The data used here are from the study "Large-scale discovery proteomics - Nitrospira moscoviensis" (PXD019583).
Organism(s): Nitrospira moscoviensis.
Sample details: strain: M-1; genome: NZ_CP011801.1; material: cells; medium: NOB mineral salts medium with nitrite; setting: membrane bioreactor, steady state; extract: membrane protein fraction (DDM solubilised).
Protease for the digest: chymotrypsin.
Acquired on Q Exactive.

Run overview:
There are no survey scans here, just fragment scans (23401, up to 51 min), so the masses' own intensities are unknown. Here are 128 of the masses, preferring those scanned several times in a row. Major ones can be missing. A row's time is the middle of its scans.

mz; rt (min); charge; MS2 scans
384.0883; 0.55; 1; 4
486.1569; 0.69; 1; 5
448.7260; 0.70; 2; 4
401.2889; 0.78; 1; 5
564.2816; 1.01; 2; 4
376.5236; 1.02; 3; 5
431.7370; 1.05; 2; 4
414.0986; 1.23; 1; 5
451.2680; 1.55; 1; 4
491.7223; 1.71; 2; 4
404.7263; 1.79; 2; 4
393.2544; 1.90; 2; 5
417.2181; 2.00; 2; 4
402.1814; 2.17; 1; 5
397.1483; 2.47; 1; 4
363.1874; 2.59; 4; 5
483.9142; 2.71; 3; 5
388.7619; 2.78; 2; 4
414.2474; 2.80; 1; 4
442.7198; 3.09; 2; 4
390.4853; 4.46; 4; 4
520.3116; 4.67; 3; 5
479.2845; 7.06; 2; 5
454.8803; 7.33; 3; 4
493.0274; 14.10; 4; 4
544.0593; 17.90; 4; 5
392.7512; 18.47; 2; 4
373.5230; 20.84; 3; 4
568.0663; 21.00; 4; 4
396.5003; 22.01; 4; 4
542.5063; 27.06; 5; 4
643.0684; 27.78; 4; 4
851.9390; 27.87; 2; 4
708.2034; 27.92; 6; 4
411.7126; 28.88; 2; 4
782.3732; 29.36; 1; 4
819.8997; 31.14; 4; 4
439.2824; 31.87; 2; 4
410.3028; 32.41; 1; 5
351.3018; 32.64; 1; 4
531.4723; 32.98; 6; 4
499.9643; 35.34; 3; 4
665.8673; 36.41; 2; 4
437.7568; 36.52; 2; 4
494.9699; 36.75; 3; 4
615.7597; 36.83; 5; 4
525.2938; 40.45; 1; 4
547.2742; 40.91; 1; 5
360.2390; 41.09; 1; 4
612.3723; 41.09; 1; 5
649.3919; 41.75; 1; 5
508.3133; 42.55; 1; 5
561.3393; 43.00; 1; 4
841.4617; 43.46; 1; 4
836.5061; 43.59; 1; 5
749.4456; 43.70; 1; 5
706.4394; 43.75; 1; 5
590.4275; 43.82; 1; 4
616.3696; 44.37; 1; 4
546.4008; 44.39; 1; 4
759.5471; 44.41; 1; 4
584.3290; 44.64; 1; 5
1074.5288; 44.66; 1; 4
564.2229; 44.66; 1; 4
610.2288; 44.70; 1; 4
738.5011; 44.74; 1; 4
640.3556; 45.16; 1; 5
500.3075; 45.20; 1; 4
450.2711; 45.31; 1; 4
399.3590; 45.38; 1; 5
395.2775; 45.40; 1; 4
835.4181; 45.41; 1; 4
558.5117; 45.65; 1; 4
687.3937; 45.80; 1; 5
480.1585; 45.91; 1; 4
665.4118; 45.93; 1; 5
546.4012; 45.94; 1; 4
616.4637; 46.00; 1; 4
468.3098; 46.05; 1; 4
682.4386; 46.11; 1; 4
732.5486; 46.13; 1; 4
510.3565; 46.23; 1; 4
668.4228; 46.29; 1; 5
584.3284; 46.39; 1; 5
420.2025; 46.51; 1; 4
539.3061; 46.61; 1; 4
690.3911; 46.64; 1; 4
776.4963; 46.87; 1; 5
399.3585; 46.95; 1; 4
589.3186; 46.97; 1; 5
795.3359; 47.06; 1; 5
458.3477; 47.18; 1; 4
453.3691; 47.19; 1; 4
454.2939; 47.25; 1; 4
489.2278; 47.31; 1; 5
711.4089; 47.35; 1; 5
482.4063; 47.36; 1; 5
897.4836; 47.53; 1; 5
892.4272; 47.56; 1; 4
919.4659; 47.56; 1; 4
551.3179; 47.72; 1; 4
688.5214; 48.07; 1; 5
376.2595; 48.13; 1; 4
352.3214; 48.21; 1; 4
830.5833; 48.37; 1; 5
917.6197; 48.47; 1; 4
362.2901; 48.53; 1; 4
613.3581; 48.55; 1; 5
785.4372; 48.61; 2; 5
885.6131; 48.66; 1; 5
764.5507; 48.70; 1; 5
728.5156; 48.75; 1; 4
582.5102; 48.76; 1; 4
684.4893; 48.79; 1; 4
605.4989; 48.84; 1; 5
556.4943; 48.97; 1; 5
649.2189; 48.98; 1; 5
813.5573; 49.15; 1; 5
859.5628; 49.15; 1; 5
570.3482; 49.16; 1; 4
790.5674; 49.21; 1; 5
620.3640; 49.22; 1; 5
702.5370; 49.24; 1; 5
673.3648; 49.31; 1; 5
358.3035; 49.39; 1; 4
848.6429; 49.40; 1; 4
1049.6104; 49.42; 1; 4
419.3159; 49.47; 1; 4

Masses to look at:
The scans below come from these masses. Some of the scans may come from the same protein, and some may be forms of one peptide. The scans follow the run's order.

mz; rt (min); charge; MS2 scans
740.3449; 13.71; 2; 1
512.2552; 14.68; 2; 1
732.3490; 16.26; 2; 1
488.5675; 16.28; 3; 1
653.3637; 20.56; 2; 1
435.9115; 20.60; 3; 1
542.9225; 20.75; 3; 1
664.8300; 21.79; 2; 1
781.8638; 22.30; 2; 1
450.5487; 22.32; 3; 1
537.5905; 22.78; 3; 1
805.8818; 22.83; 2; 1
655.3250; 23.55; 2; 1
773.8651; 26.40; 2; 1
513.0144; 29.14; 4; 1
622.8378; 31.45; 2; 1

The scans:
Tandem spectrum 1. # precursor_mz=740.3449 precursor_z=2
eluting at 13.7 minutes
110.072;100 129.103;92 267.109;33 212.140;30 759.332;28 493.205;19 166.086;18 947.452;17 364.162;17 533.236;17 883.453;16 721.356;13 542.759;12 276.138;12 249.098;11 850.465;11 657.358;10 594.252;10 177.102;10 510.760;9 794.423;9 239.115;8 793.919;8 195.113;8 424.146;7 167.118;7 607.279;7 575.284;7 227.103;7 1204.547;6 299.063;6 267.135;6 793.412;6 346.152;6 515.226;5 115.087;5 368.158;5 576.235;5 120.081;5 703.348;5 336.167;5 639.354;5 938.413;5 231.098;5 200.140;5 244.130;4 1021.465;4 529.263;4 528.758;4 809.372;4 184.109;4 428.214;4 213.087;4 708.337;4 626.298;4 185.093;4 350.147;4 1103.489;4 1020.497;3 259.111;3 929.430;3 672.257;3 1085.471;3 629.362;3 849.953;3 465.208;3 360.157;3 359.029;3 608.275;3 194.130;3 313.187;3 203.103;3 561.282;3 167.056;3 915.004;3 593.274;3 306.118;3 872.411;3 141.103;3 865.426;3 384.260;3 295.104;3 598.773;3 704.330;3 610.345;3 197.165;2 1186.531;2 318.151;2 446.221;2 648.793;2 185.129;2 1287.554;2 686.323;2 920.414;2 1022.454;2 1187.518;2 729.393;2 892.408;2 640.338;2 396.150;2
Peptide call: KM(ox)TGSSLPEHETF
Confidence in the match: secure
Competing matches: none close
Source protein: Putative Nitrite oxidoreductase, beta subunit (NITMOv2_4533, A0A0K2GJX9)
Matched peaks: [(110.072, "imm. H"), (212.140, "b2-CH4SO"), (759.332, "y6"), (493.205, "int PEHE"), (166.086, "y1"), (947.452, "b9"), (364.162, "int PEH"), (533.236, "y4"), (883.453, "b9-CH4SO"), (721.356, "b7"), (542.759, "b10^2+"), (276.138, "b2"), (657.358, "b7-CH4SO"), (594.252, "int PEHET"), (607.279, "b11^2+"), (1204.547, "y11"), (267.135, "y2"), (346.152, "int PEH-H2O"), (515.226, "y4-H2O"), (368.158, "int HET"), (120.081, "imm. F"), (703.348, "b7-H2O"), (350.147, "int HET-H2O"), (259.111, "b2-NH3"), (360.157, "b3-NH3"), (608.275, "b6"), (313.187, "b3-CH4SO"), (872.411, "y7"), (598.773, "b11-NH3^2+"), (704.330, "b7-NH3"), (1186.531, "y11-H2O"), (648.793, "b12-H2O^2+"), (396.150, "int EHE")]

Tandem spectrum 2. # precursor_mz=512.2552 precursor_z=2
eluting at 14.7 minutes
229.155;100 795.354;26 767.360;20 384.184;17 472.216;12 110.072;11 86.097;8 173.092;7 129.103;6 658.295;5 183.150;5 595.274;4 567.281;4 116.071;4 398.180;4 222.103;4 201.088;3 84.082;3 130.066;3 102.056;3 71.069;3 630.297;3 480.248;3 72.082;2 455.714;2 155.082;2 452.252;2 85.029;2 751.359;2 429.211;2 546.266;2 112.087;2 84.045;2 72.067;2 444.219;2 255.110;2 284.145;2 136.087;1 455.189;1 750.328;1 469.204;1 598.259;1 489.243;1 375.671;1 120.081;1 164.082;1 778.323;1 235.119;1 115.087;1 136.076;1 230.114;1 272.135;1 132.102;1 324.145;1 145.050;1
Peptide call: AEDRWHPL
Confidence in the match: secure
Competing matches: none close
Source protein: Putative Nitrite oxidoreductase, beta subunit (NITMOv2_4533, A0A0K2GJX9)
Matched peaks: [(229.155, "y2"), (795.354, "b6"), (767.360, "a6"), (472.216, "b4"), (110.072, "imm. H"), (86.097, "imm. L/I"), (173.092, "a2"), (658.295, "b5"), (595.274, "int DRWH"), (398.180, "b6^2+"), (201.088, "b2"), (102.056, "imm. E"), (630.297, "a5"), (480.248, "int RWH"), (112.087, "imm. R-NH3"), (84.045, "imm. E-H2O"), (444.219, "a4"), (455.189, "b4-NH3"), (778.323, "b6-NH3"), (235.119, "int HP"), (272.135, "int DR"), (132.102, "y1"), (324.145, "int WH")]

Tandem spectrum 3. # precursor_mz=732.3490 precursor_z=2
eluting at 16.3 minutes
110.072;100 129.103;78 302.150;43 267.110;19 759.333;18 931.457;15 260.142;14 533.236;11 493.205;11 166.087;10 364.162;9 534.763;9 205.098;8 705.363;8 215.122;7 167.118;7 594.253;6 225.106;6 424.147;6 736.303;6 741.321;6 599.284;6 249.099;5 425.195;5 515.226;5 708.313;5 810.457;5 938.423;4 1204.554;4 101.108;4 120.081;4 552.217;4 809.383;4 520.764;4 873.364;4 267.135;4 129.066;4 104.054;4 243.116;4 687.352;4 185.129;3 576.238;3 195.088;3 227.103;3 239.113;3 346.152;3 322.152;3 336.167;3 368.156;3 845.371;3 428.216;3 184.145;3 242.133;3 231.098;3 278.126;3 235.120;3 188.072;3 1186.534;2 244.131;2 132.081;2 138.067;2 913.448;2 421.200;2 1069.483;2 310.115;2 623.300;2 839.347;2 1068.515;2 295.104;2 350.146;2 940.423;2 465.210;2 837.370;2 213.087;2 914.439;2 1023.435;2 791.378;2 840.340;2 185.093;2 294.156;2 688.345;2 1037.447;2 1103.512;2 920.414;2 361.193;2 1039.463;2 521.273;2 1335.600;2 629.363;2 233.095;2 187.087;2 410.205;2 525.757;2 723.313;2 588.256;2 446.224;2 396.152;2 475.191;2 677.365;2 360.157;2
Compared with scan 1, this peptide measures about 15.99 Da lighter. The peaks in common include that scan's y1, y2, y4, y6 and y11. Moved by the same mass, divided by the ion's charge: scan 1's b2 to 260.142, b7 to 705.363, b9 to 931.457, b10^2+ to 534.763, b11^2+ to 599.284.
Peptide call: KMTGSSLPEHETF
Confidence in the match: secure
Competing matches: none close
Source protein: Putative Nitrite oxidoreductase, beta subunit (NITMOv2_4533, A0A0K2GJX9)
Matched peaks: [(110.072, "imm. H"), (267.110, "int EH"), (759.333, "y6"), (931.457, "b9"), (260.142, "b2"), (533.236, "y4"), (493.205, "int PEHE"), (166.087, "y1"), (364.162, "int PEH"), (534.763, "b10^2+"), (705.363, "b7"), (594.253, "int PEHET"), (741.321, "y6-H2O"), (599.284, "b11^2+"), (249.099, "int EH-H2O"), (515.226, "y4-H2O"), (1204.554, "y11"), (101.108, "a1"), (120.081, "imm. F"), (267.135, "y2"), (104.054, "imm. M"), (243.116, "b2-NH3"), (687.352, "b7-H2O"), (227.103, "int PE"), (239.113, "int EH-CO"), (346.152, "int PEH-H2O"), (368.156, "int HET"), (242.133, "b2-H2O"), (231.098, "int ET"), (1186.534, "y11-H2O"), (913.448, "b9-H2O"), (1068.515, "b10"), (350.146, "int HET-H2O"), (213.087, "int ET-H2O"), (914.439, "b9-NH3"), (1103.512, "y10"), (361.193, "b3"), (1335.600, "y12"), (233.095, "int MT"), (525.757, "b10-H2O^2+"), (396.152, "int EHE"), (677.365, "a7")]

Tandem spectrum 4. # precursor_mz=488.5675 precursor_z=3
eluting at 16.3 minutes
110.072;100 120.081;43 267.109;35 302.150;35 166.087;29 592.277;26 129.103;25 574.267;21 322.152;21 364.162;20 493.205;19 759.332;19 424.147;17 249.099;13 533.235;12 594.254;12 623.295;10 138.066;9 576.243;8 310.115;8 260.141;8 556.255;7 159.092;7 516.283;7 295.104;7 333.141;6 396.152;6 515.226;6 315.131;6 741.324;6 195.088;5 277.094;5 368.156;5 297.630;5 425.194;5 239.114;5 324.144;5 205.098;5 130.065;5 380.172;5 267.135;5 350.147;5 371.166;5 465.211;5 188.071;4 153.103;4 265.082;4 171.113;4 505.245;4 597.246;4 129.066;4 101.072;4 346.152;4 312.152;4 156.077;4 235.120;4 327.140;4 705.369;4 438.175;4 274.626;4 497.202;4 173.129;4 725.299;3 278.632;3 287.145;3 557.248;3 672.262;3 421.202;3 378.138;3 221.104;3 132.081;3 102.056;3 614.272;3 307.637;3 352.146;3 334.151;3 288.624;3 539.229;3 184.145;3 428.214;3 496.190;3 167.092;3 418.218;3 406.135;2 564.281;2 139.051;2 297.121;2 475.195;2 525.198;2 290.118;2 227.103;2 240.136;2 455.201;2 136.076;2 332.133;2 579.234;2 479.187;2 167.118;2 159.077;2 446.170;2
The same neutral mass as scan 3, in a different charge state and at about the same time. Shared peaks include that scan's b2, b7, y1, y2, y4 and y6.
Peptide call: KMTGSSLPEHETF
Confidence in the match: secure
Competing matches: none close
Source protein: Putative Nitrite oxidoreductase, beta subunit (NITMOv2_4533, A0A0K2GJX9)
Matched peaks: [(110.072, "imm. H"), (120.081, "imm. F"), (166.087, "y1"), (592.277, "b6"), (574.267, "b6-H2O"), (364.162, "int PEH"), (493.205, "int PEHE"), (759.332, "y6"), (533.235, "y4"), (594.254, "int PEHET"), (260.141, "b2"), (333.141, "int TGSS"), (396.152, "int EHE"), (515.226, "y4-H2O"), (741.324, "y6-H2O"), (368.156, "int HET"), (380.172, "y6^2+"), (267.135, "y2"), (350.147, "int HET-H2O"), (371.166, "y6-H2O^2+"), (505.245, "b5"), (346.152, "int PEH-H2O"), (705.369, "b7"), (497.202, "int EHET"), (102.056, "imm. E"), (167.092, "y1 isotope"), (418.218, "b4"), (564.281, "a6"), (290.118, "int MTG")]

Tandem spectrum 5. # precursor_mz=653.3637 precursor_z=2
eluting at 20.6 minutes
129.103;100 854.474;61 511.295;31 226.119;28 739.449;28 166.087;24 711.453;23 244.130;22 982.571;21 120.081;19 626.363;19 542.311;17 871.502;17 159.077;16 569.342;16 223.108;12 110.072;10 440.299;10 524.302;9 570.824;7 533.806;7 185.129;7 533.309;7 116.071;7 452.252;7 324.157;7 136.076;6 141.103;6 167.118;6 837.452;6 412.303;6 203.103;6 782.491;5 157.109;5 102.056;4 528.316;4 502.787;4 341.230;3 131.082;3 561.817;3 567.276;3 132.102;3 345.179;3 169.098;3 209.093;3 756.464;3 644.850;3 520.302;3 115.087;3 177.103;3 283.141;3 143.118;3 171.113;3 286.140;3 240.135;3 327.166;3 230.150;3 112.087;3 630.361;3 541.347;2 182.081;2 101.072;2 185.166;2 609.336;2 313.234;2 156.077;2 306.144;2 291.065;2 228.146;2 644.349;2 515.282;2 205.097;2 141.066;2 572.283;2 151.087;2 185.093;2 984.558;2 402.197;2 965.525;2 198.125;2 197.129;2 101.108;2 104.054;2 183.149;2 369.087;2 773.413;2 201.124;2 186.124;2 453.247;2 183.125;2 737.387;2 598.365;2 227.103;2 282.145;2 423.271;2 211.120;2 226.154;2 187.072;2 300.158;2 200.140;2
Peptide call: RALVEGIDKTGF
Confidence in the match: secure
Competing matches: none close
Source protein: Putative Nitrite oxidoreductase, beta subunit (NITMOv2_4533, A0A0K2GJX9)
Matched peaks: [(854.474, "b8"), (739.449, "b7"), (166.087, "y1"), (711.453, "a7"), (244.130, "int DK"), (982.571, "b9"), (120.081, "imm. F"), (626.363, "b6"), (542.311, "b10^2+"), (159.077, "int TG"), (569.342, "b5"), (223.108, "y2"), (440.299, "b4"), (570.824, "b11^2+"), (533.806, "b10-H2O^2+ isotope"), (185.129, "int AL"), (533.309, "b10-H2O^2+"), (452.252, "y4"), (324.157, "y3"), (837.452, "b8-NH3"), (412.303, "a4"), (102.056, "imm. E"), (341.230, "b3"), (131.082, "int TG-CO"), (561.817, "b11-H2O^2+"), (567.276, "y5"), (345.179, "int DKT"), (644.850, "precursor-NH3^2+"), (143.118, "int GI-CO"), (171.113, "int GI"), (286.140, "int VEG"), (327.166, "int DKT-H2O"), (230.150, "int KT"), (112.087, "imm. R-NH3"), (541.347, "a5"), (609.336, "b6-NH3"), (313.234, "a3"), (306.144, "y3-H2O"), (228.146, "b2"), (205.097, "y2-H2O"), (141.066, "int TG-H2O"), (402.197, "int DKTG"), (101.108, "imm. K"), (737.387, "y7"), (598.365, "a6"), (282.145, "int EGI-H2O"), (423.271, "b4-NH3"), (211.120, "b2-NH3"), (187.072, "int EG"), (300.158, "int EGI")]

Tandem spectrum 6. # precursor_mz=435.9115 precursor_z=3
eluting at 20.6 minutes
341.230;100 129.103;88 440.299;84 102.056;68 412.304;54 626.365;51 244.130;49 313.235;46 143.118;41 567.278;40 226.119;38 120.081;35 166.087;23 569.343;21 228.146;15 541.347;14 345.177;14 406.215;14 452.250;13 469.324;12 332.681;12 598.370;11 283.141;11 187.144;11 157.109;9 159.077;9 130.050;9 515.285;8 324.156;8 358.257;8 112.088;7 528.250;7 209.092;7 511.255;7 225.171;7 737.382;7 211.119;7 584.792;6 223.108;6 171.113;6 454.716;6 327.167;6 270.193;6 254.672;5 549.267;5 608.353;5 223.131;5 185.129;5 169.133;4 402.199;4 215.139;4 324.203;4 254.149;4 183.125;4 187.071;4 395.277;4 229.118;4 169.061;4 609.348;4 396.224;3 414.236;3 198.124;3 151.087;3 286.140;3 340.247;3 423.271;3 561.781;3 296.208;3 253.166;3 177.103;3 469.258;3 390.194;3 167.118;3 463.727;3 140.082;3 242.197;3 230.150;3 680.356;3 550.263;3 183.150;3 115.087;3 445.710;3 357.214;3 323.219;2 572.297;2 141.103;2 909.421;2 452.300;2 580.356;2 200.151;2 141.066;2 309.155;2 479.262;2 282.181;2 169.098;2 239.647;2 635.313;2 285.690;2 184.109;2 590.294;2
Same neutral mass as scan 5, at another charge and at about the same time. Recurring here: that scan's b5, b6, y1, y2, y3, y4, y5 and y7.
Peptide call: RALVEGIDKTGF
Confidence in the match: secure
Competing matches: none close
Source protein: Putative Nitrite oxidoreductase, beta subunit (NITMOv2_4533, A0A0K2GJX9)
Matched peaks: [(341.230, "b3"), (440.299, "b4"), (102.056, "imm. E"), (412.304, "a4"), (626.365, "b6"), (244.130, "int DK"), (313.235, "a3"), (143.118, "int GI-CO"), (567.278, "y5"), (120.081, "imm. F"), (166.087, "y1"), (569.343, "b5"), (228.146, "b2"), (541.347, "a5"), (345.177, "int DKT"), (452.250, "y4"), (598.370, "a6"), (159.077, "int TG"), (324.156, "y3"), (112.088, "imm. R-NH3"), (737.382, "y7"), (211.119, "b2-NH3"), (223.108, "y2"), (171.113, "int GI"), (327.167, "int DKT-H2O"), (549.267, "y5-H2O"), (608.353, "b6-H2O"), (185.129, "int AL"), (402.199, "int DKTG"), (324.203, "b3-NH3"), (187.071, "int EG"), (229.118, "int VE"), (169.061, "int EG-H2O"), (414.236, "int GIDK"), (286.140, "int VEG"), (423.271, "b4-NH3"), (230.150, "int KT"), (680.356, "y6"), (357.214, "int IDK"), (323.219, "b3-H2O"), (200.151, "a2"), (141.066, "int TG-H2O")]

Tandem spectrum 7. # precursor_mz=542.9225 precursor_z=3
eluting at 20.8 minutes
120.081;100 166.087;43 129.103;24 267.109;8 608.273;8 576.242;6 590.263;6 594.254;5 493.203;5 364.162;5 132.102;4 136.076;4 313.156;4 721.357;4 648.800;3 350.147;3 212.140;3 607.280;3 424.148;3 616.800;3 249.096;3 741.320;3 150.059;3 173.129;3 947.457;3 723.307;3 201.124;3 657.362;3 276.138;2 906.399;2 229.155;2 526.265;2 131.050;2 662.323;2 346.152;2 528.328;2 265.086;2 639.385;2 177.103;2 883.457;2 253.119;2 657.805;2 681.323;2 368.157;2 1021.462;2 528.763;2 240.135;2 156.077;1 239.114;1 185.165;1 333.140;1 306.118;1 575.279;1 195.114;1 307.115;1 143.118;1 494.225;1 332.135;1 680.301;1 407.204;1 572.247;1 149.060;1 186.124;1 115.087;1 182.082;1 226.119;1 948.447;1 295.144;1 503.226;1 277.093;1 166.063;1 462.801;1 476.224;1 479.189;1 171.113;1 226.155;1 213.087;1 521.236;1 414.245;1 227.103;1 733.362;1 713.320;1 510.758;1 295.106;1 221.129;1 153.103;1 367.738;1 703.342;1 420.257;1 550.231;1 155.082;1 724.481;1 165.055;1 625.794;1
Compared with scan 1, this peptide measures about 147.07 Da heavier. The peaks in common include scan 1's b2, b6, b7, b9, b11^2+ and y1. Moved by the same mass: that scan's y4 to 680.301 (y5 here), y6 to 906.399 (y7 here).
Peptide call: KM(ox)TGSSLPEHETFF
Confidence in the match: secure
Competing matches: none close
Source protein: Putative Nitrite oxidoreductase, beta subunit (NITMOv2_4533, A0A0K2GJX9)
Matched peaks: [(120.081, "imm. F"), (166.087, "y1"), (267.109, "int EH"), (608.273, "b6"), (590.263, "b6-H2O"), (594.254, "int PEHET"), (493.203, "int PEHE"), (364.162, "int PEH"), (313.156, "y2"), (721.357, "b7"), (648.800, "b12-H2O^2+"), (350.147, "int HET-H2O"), (212.140, "b2-CH4SO"), (607.280, "b11^2+"), (741.320, "int PEHETF"), (173.129, "int SL-CO"), (947.457, "b9"), (201.124, "int SL"), (657.362, "b7-CH4SO"), (276.138, "b2"), (906.399, "y7"), (346.152, "int PEH-H2O"), (883.457, "b9-CH4SO"), (657.805, "b12^2+"), (368.157, "int HET"), (239.114, "int EH-CO"), (333.140, "int TGSS"), (680.301, "y5"), (295.144, "y2-H2O"), (503.226, "b5-H2O"), (521.236, "b5"), (227.103, "int PE"), (703.342, "b7-H2O"), (625.794, "y11^2+")]

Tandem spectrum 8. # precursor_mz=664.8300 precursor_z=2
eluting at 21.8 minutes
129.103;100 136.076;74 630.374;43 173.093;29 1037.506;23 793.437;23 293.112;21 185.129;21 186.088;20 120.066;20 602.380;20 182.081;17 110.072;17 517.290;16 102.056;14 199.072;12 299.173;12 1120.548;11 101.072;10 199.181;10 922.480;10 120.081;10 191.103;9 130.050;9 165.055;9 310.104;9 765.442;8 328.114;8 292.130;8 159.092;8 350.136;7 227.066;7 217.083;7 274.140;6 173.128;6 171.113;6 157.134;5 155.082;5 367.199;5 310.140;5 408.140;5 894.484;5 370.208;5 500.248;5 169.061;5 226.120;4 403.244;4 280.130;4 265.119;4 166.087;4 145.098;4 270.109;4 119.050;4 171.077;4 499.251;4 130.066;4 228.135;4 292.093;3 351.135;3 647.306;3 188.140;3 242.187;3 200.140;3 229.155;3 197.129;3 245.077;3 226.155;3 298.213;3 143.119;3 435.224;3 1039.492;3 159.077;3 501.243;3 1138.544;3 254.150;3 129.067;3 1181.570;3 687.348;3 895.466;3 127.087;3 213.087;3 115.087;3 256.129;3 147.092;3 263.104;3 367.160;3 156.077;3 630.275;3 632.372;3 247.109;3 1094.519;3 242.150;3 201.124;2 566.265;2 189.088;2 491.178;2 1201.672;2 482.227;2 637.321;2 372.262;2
Peptide call: RFVNIYEDTAT
Confidence in the match: secure
Competing matches: none close
Source protein: Putative Nitrite oxidoreductase, beta subunit (NITMOv2_4533, A0A0K2GJX9)
Matched peaks: [(136.076, "imm. Y"), (630.374, "b5"), (173.093, "y2-H2O"), (1037.506, "b8"), (793.437, "b6"), (120.066, "y1"), (602.380, "a5"), (517.290, "b4"), (102.056, "y1-H2O"), (1120.548, "b9-H2O"), (922.480, "b7"), (120.081, "imm. F"), (191.103, "y2"), (765.442, "a6"), (274.140, "y3-H2O"), (408.140, "int YED"), (894.484, "a7"), (403.244, "b3")]

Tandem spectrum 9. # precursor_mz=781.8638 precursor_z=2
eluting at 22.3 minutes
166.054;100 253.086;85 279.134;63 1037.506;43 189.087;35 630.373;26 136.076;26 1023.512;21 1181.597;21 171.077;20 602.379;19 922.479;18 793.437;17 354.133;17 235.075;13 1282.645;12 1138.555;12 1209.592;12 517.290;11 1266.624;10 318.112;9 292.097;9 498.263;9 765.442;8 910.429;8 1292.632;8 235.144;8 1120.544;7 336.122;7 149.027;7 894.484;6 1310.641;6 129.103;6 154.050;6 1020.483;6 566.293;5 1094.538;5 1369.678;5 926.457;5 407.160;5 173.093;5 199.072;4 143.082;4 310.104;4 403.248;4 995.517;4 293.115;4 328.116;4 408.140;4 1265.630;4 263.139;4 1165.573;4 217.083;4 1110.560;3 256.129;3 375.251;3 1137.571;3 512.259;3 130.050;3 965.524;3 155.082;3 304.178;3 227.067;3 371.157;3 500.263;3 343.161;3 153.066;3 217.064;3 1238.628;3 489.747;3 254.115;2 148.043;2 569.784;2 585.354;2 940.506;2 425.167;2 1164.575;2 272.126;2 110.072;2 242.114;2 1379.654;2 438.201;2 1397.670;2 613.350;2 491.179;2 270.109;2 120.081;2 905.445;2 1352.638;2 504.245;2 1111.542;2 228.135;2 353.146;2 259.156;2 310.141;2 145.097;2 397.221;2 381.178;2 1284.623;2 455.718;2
Against scan 8, the neutral mass is about 234.07 Da heavier. Recurring here: scan 8's b3, b4, b5, b6, b7 and b8. Shifted by that mass: scan 8's y1 to 354.133 (y3 here), y2 to 425.167 (y4 here).
Peptide call: RFVNIYEDTATSM(ox)
Confidence in the match: secure
Competing matches: none close
Source protein: Putative Nitrite oxidoreductase, beta subunit (NITMOv2_4533, A0A0K2GJX9)
Matched peaks: [(166.054, "y1"), (253.086, "y2"), (1037.506, "b8"), (189.087, "y2-CH4SO"), (630.373, "b5"), (136.076, "imm. Y"), (1181.597, "a10"), (602.379, "a5"), (922.479, "b7"), (793.437, "b6"), (354.133, "y3"), (235.075, "y2-H2O"), (1282.645, "a11"), (1138.555, "b9"), (1209.592, "b10"), (517.290, "b4"), (765.442, "a6"), (1292.632, "b11-H2O"), (1120.544, "b9-H2O"), (336.122, "y3-H2O"), (894.484, "a7"), (1310.641, "b11"), (1020.483, "b8-NH3"), (1369.678, "a12"), (407.160, "y4-H2O"), (173.093, "int TA"), (199.072, "int DT-H2O"), (403.248, "b3"), (293.115, "int YE"), (408.140, "int YED"), (217.083, "int DT"), (1110.560, "a9"), (375.251, "a3"), (155.082, "int TA-H2O"), (304.178, "b2"), (500.263, "b4-NH3"), (148.043, "y1-H2O"), (569.784, "b9^2+"), (425.167, "y4"), (1379.654, "b12-H2O"), (1397.670, "b12"), (613.350, "b5-NH3"), (120.081, "imm. F"), (905.445, "b7-NH3"), (228.135, "int NI"), (145.097, "int TA-CO"), (397.221, "b6^2+")]

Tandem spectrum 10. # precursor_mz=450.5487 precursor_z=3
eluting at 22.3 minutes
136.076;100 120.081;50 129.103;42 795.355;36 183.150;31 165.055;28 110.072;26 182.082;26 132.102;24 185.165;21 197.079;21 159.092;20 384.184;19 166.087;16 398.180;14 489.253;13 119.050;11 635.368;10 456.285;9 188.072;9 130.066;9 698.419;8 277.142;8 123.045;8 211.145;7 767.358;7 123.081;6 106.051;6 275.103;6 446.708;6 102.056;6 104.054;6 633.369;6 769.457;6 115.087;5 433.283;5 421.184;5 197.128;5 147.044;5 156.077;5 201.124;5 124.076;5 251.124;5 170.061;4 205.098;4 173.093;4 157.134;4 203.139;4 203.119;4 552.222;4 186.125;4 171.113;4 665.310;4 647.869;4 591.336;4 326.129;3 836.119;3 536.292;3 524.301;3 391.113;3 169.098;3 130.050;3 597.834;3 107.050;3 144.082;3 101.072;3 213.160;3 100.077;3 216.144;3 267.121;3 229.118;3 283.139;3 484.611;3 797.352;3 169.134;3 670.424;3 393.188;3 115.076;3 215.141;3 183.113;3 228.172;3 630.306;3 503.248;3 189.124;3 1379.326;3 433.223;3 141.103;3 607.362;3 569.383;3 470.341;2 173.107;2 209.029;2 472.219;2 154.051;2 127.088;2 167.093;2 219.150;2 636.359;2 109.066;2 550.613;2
Compared with scan 2, this peptide measures about 326.13 Da heavier. Recurring here: that scan's b4, b6 and b6^2+.
Peptide call: AEDRWHPLYY
Confidence in the match: probable
Competing matches: none close
Source protein: Putative Nitrite oxidoreductase, beta subunit (NITMOv2_4533, A0A0K2GJX9)
Matched peaks: [(136.076, "imm. Y"), (795.355, "b6"), (110.072, "imm. H"), (182.082, "y1"), (159.092, "imm. W"), (398.180, "b6^2+"), (767.358, "a6"), (446.708, "b7^2+"), (102.056, "imm. E"), (173.093, "a2"), (503.248, "b8^2+"), (472.219, "b4")]

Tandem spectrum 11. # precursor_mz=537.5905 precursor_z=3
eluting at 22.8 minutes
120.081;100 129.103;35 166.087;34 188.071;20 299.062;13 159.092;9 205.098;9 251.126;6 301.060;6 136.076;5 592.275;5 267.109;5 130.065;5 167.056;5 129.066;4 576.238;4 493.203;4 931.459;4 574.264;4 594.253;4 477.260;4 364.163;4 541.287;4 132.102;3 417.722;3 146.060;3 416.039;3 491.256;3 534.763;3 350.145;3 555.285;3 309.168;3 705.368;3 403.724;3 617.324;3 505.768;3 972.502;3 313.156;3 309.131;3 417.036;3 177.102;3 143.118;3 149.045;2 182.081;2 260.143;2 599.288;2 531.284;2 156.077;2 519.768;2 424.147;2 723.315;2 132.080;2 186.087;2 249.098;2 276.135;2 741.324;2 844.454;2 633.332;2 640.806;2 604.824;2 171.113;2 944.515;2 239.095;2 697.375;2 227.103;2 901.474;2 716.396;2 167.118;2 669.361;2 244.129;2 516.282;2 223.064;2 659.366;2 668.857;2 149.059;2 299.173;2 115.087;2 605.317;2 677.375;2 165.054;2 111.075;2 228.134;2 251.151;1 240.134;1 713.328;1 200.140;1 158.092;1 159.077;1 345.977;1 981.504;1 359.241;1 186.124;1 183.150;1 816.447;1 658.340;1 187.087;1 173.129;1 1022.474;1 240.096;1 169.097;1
Compared with scan 7, the neutral mass is about 16.00 Da lighter. The peaks in common include scan 7's y1 and y2. Shifted by that mass, divided by the ion's charge: scan 7's b2 to 260.143, b6 to 592.275, b7 to 705.368, b9 to 931.459, b11^2+ to 599.288.
Peptide call: KMTGSSLPEHETFF
Confidence in the match: secure
Competing matches: none close
Source protein: Putative Nitrite oxidoreductase, beta subunit (NITMOv2_4533, A0A0K2GJX9)
Matched peaks: [(120.081, "imm. F"), (166.087, "y1"), (592.275, "b6"), (493.203, "int PEHE"), (931.459, "b9"), (574.264, "b6-H2O"), (594.253, "int PEHET"), (364.163, "int PEH"), (534.763, "b10^2+"), (705.368, "b7"), (313.156, "y2"), (260.143, "b2"), (599.288, "b11^2+"), (741.324, "int PEHETF"), (640.806, "b12-H2O^2+")]

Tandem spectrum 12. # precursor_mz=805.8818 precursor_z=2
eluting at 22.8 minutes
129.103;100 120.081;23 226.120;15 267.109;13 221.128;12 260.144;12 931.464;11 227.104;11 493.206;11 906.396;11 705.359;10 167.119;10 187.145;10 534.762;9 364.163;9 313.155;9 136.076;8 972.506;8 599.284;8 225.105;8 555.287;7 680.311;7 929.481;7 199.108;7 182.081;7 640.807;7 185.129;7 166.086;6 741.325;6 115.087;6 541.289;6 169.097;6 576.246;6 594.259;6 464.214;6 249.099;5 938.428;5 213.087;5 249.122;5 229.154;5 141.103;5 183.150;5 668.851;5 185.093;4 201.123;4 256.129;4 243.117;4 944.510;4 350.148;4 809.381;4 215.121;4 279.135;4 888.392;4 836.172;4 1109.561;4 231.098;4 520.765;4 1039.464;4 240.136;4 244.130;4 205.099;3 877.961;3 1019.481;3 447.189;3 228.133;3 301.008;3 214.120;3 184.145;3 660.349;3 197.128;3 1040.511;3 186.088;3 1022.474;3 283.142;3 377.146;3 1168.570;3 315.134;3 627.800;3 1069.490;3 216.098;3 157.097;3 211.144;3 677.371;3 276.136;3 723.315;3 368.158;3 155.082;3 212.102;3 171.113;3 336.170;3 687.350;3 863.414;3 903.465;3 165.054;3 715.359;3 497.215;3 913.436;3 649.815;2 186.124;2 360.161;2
The same neutral mass as scan 11, in a different charge state and at about the same time. Recurring here: that scan's b2, b7, b9, b10^2+, b11^2+, y1 and y2.
Peptide call: KMTGSSLPEHETFF
Confidence in the match: secure
Competing matches: none close
Source protein: Putative Nitrite oxidoreductase, beta subunit (NITMOv2_4533, A0A0K2GJX9)
Matched peaks: [(120.081, "imm. F"), (260.144, "b2"), (931.464, "b9"), (493.206, "int PEHE"), (906.396, "y7"), (705.359, "b7"), (534.762, "b10^2+"), (364.163, "int PEH"), (313.155, "y2"), (599.284, "b11^2+"), (680.311, "y5"), (640.807, "b12-H2O^2+"), (166.086, "y1"), (741.325, "int PEHETF"), (243.117, "b2-NH3"), (350.148, "int HET-H2O"), (888.392, "y7-H2O"), (1019.481, "y8"), (677.371, "a7"), (368.158, "int HET"), (687.350, "b7-H2O"), (903.465, "a9"), (913.436, "b9-H2O"), (649.815, "b12^2+")]

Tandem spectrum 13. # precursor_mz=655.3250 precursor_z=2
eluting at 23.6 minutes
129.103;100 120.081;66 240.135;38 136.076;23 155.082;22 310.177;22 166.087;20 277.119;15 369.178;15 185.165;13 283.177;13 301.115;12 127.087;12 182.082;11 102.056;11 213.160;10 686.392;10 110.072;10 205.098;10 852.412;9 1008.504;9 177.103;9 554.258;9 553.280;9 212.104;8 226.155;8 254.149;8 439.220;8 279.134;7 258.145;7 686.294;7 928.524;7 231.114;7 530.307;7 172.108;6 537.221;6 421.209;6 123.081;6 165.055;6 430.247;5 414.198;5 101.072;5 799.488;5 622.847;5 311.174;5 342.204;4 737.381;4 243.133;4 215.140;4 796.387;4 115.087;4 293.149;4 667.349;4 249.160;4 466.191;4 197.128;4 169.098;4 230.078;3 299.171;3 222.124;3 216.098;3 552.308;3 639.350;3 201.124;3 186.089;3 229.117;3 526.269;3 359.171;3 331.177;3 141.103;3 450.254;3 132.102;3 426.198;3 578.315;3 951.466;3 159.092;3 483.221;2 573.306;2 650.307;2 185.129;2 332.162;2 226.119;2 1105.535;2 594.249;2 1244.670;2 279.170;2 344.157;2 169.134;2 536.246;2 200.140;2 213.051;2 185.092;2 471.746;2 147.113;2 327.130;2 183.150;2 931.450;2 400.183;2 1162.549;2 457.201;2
Peptide call: FGPGVDNAIEKY
Confidence in the match: secure
Competing matches: none close
Source protein: Putative Nitrite oxidoreductase, beta subunit (NITMOv2_4533, A0A0K2GJX9)
Matched peaks: [(120.081, "imm. F"), (136.076, "imm. Y"), (310.177, "y2"), (369.178, "int PGVD"), (301.115, "int DNA"), (182.082, "y1"), (102.056, "imm. E"), (205.098, "b2"), (852.412, "y7"), (1008.504, "y9"), (177.103, "a2"), (554.258, "int PGVDNA"), (553.280, "y10^2+"), (212.104, "int GPG"), (254.149, "int PGV"), (439.220, "y3"), (421.209, "y3-H2O"), (414.198, "int DNAI"), (311.174, "int GPGV"), (737.381, "y6"), (293.149, "y2-NH3"), (299.171, "int NAI"), (552.308, "y4"), (359.171, "b4"), (331.177, "a4"), (483.221, "int PGVDN"), (400.183, "int VDNA")]

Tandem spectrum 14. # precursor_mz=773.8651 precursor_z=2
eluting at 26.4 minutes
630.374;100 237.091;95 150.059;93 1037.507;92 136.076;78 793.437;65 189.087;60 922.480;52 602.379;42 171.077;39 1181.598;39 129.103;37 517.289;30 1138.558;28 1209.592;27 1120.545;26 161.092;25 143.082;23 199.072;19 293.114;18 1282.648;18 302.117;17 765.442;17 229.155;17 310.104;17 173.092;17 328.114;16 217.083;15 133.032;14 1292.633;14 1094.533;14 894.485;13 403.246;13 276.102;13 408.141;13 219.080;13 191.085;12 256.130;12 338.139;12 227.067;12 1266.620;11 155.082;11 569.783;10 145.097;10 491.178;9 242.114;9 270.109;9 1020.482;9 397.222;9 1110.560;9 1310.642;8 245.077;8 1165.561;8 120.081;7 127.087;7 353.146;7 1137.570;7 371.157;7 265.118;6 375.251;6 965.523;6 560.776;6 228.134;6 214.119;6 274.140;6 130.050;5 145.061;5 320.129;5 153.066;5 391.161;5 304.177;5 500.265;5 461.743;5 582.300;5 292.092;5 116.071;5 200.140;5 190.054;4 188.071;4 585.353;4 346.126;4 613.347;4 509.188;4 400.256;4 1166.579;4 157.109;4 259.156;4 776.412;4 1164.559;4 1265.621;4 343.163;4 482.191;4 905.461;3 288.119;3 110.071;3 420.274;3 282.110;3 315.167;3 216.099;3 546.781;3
Against scan 9, the neutral mass is about 16.00 Da lighter. The peaks in common include that scan's b6, b6^2+, b7, b8, b9, b9^2+, b10 and b11. Moved by the same mass: scan 9's y1 to 150.059, y2 to 237.091, y3 to 338.139.
Peptide call: RFVNIYEDTATSM
Confidence in the match: secure
Competing matches: none close
Source protein: Putative Nitrite oxidoreductase, beta subunit (NITMOv2_4533, A0A0K2GJX9)
Matched peaks: [(630.374, "b5"), (237.091, "y2"), (150.059, "y1"), (1037.507, "b8"), (136.076, "imm. Y"), (793.437, "b6"), (189.087, "int TS"), (922.480, "b7"), (602.379, "a5"), (171.077, "int TS-H2O"), (1181.598, "a10"), (517.289, "b4"), (1138.558, "b9"), (1209.592, "b10"), (1120.545, "b9-H2O"), (161.092, "int TS-CO"), (199.072, "int DT-H2O"), (293.114, "int YE"), (1282.648, "a11"), (765.442, "a6"), (173.092, "int TA"), (328.114, "int EDT-H2O"), (217.083, "int DT"), (1292.633, "b11-H2O"), (894.485, "a7"), (403.246, "b3"), (408.141, "int YED"), (219.080, "y2-H2O"), (256.130, "int TAT-H2O"), (338.139, "y3"), (227.067, "int ED-H2O"), (155.082, "int TA-H2O"), (569.783, "b9^2+"), (145.097, "int TA-CO"), (270.109, "int DTA-H2O"), (1020.482, "b8-NH3"), (397.222, "b6^2+"), (1110.560, "a9"), (1310.642, "b11"), (245.077, "int ED"), (120.081, "imm. F"), (265.118, "int YE-CO"), (375.251, "a3"), (560.776, "b9-H2O^2+"), (228.134, "int NI"), (214.119, "int VN"), (274.140, "int TAT"), (320.129, "y3-H2O"), (391.161, "y4-H2O"), (304.177, "b2"), (500.265, "b4-NH3"), (461.743, "b7^2+"), (200.140, "int NI-CO"), (346.126, "int EDT"), (613.347, "b5-NH3"), (509.188, "int YEDT"), (776.412, "b6-NH3"), (905.461, "b7-NH3"), (288.119, "int DTA")]

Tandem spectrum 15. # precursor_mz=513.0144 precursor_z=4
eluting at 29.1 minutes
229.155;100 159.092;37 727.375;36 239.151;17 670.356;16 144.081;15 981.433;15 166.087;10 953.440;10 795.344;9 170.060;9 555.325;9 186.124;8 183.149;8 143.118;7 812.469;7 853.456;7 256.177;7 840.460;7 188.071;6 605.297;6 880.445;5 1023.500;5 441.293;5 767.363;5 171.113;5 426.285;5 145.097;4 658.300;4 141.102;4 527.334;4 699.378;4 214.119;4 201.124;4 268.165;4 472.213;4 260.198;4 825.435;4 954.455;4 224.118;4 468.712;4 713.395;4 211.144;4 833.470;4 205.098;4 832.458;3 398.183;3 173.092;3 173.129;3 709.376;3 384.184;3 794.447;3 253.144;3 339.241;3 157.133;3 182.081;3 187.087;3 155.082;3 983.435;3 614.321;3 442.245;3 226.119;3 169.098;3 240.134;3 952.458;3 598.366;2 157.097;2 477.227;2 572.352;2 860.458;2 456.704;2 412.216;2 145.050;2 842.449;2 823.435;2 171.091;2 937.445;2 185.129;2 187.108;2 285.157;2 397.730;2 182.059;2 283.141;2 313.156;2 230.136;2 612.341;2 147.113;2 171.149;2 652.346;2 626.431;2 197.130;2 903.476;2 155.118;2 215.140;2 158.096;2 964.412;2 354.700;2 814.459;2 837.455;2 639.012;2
Peptide call: VRIGEDGLWAEDRWHPL
Confidence in the match: secure
Competing matches: none close
Source protein: Putative Nitrite oxidoreductase, beta subunit (NITMOv2_4533, A0A0K2GJX9)
Matched peaks: [(229.155, "y2"), (159.092, "imm. W"), (727.375, "b7"), (239.151, "b2-NH3"), (670.356, "b6"), (555.325, "b5"), (143.118, "int IG-CO"), (812.469, "a8"), (256.177, "b2"), (840.460, "b8"), (605.297, "y9^2+"), (1023.500, "y8"), (171.113, "int IG"), (426.285, "b4"), (527.334, "a5"), (699.378, "a7"), (472.213, "int AEDR"), (211.144, "y2-H2O"), (709.376, "b7-H2O"), (952.458, "y7"), (412.216, "y6^2+"), (823.435, "y6"), (652.346, "b6-H2O"), (354.700, "y5^2+")]

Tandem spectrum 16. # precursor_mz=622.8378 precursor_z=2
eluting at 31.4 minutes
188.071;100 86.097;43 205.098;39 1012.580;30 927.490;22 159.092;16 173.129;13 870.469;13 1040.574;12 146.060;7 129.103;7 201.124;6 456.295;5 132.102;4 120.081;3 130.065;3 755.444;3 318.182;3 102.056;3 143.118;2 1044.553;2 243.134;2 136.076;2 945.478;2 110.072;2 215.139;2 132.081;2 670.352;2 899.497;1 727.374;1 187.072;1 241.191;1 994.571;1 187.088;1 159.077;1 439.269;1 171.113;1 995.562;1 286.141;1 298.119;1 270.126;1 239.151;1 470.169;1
Peptide call: SLVRIGEDGLW
Confidence in the match: secure
Competing matches: none close
Source protein: Putative Nitrite oxidoreductase, beta subunit (NITMOv2_4533, A0A0K2GJX9)
Matched peaks: [(86.097, "imm. L/I"), (205.098, "y1"), (1012.580, "a10"), (927.490, "b9"), (159.092, "imm. W"), (173.129, "a2"), (870.469, "b8"), (1040.574, "b10"), (201.124, "b2"), (456.295, "b4"), (755.444, "b7"), (318.182, "y2"), (102.056, "imm. E"), (143.118, "int IG-CO"), (1044.553, "y9"), (945.478, "y8"), (899.497, "a9"), (187.072, "int GE"), (187.088, "y1-H2O"), (159.077, "int GE-CO"), (439.269, "b4-NH3"), (171.113, "int IG"), (286.141, "int DGL")]

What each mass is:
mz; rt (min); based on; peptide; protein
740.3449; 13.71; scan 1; KM(ox)TGSSLPEHETF; Putative Nitrite oxidoreductase, beta subunit (A0A0K2GJX9)
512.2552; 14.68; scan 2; AEDRWHPL; Putative Nitrite oxidoreductase, beta subunit (A0A0K2GJX9)
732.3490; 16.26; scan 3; KMTGSSLPEHETF; Putative Nitrite oxidoreductase, beta subunit (A0A0K2GJX9)
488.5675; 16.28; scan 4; KMTGSSLPEHETF; Putative Nitrite oxidoreductase, beta subunit (A0A0K2GJX9)
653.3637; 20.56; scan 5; RALVEGIDKTGF; Putative Nitrite oxidoreductase, beta subunit (A0A0K2GJX9)
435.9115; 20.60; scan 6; RALVEGIDKTGF; Putative Nitrite oxidoreductase, beta subunit (A0A0K2GJX9)
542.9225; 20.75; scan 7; KM(ox)TGSSLPEHETFF; Putative Nitrite oxidoreductase, beta subunit (A0A0K2GJX9)
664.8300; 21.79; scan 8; RFVNIYEDTAT; Putative Nitrite oxidoreductase, beta subunit (A0A0K2GJX9)
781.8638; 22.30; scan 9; RFVNIYEDTATSM(ox); Putative Nitrite oxidoreductase, beta subunit (A0A0K2GJX9)
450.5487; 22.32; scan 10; AEDRWHPLYY; Putative Nitrite oxidoreductase, beta subunit (A0A0K2GJX9)
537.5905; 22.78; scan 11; KMTGSSLPEHETFF; Putative Nitrite oxidoreductase, beta subunit (A0A0K2GJX9)
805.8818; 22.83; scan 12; KMTGSSLPEHETFF; Putative Nitrite oxidoreductase, beta subunit (A0A0K2GJX9)
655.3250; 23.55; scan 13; FGPGVDNAIEKY; Putative Nitrite oxidoreductase, beta subunit (A0A0K2GJX9)
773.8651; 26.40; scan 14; RFVNIYEDTATSM; Putative Nitrite oxidoreductase, beta subunit (A0A0K2GJX9)
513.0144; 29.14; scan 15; VRIGEDGLWAEDRWHPL; Putative Nitrite oxidoreductase, beta subunit (A0A0K2GJX9)
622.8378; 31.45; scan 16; SLVRIGEDGLW; Putative Nitrite oxidoreductase, beta subunit (A0A0K2GJX9)

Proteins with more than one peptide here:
- Scans 1, 2, 3, 4, 5, 6, 7, 8, 9, 10, 11, 12, 13, 14, 15 and 16: 10 peptides of Putative Nitrite oxidoreductase, beta subunit (NITMOv2_4533, A0A0K2GJX9). These scans cover residues 135-159, 166-179, 281-301 and 339-350 of its 429 residues.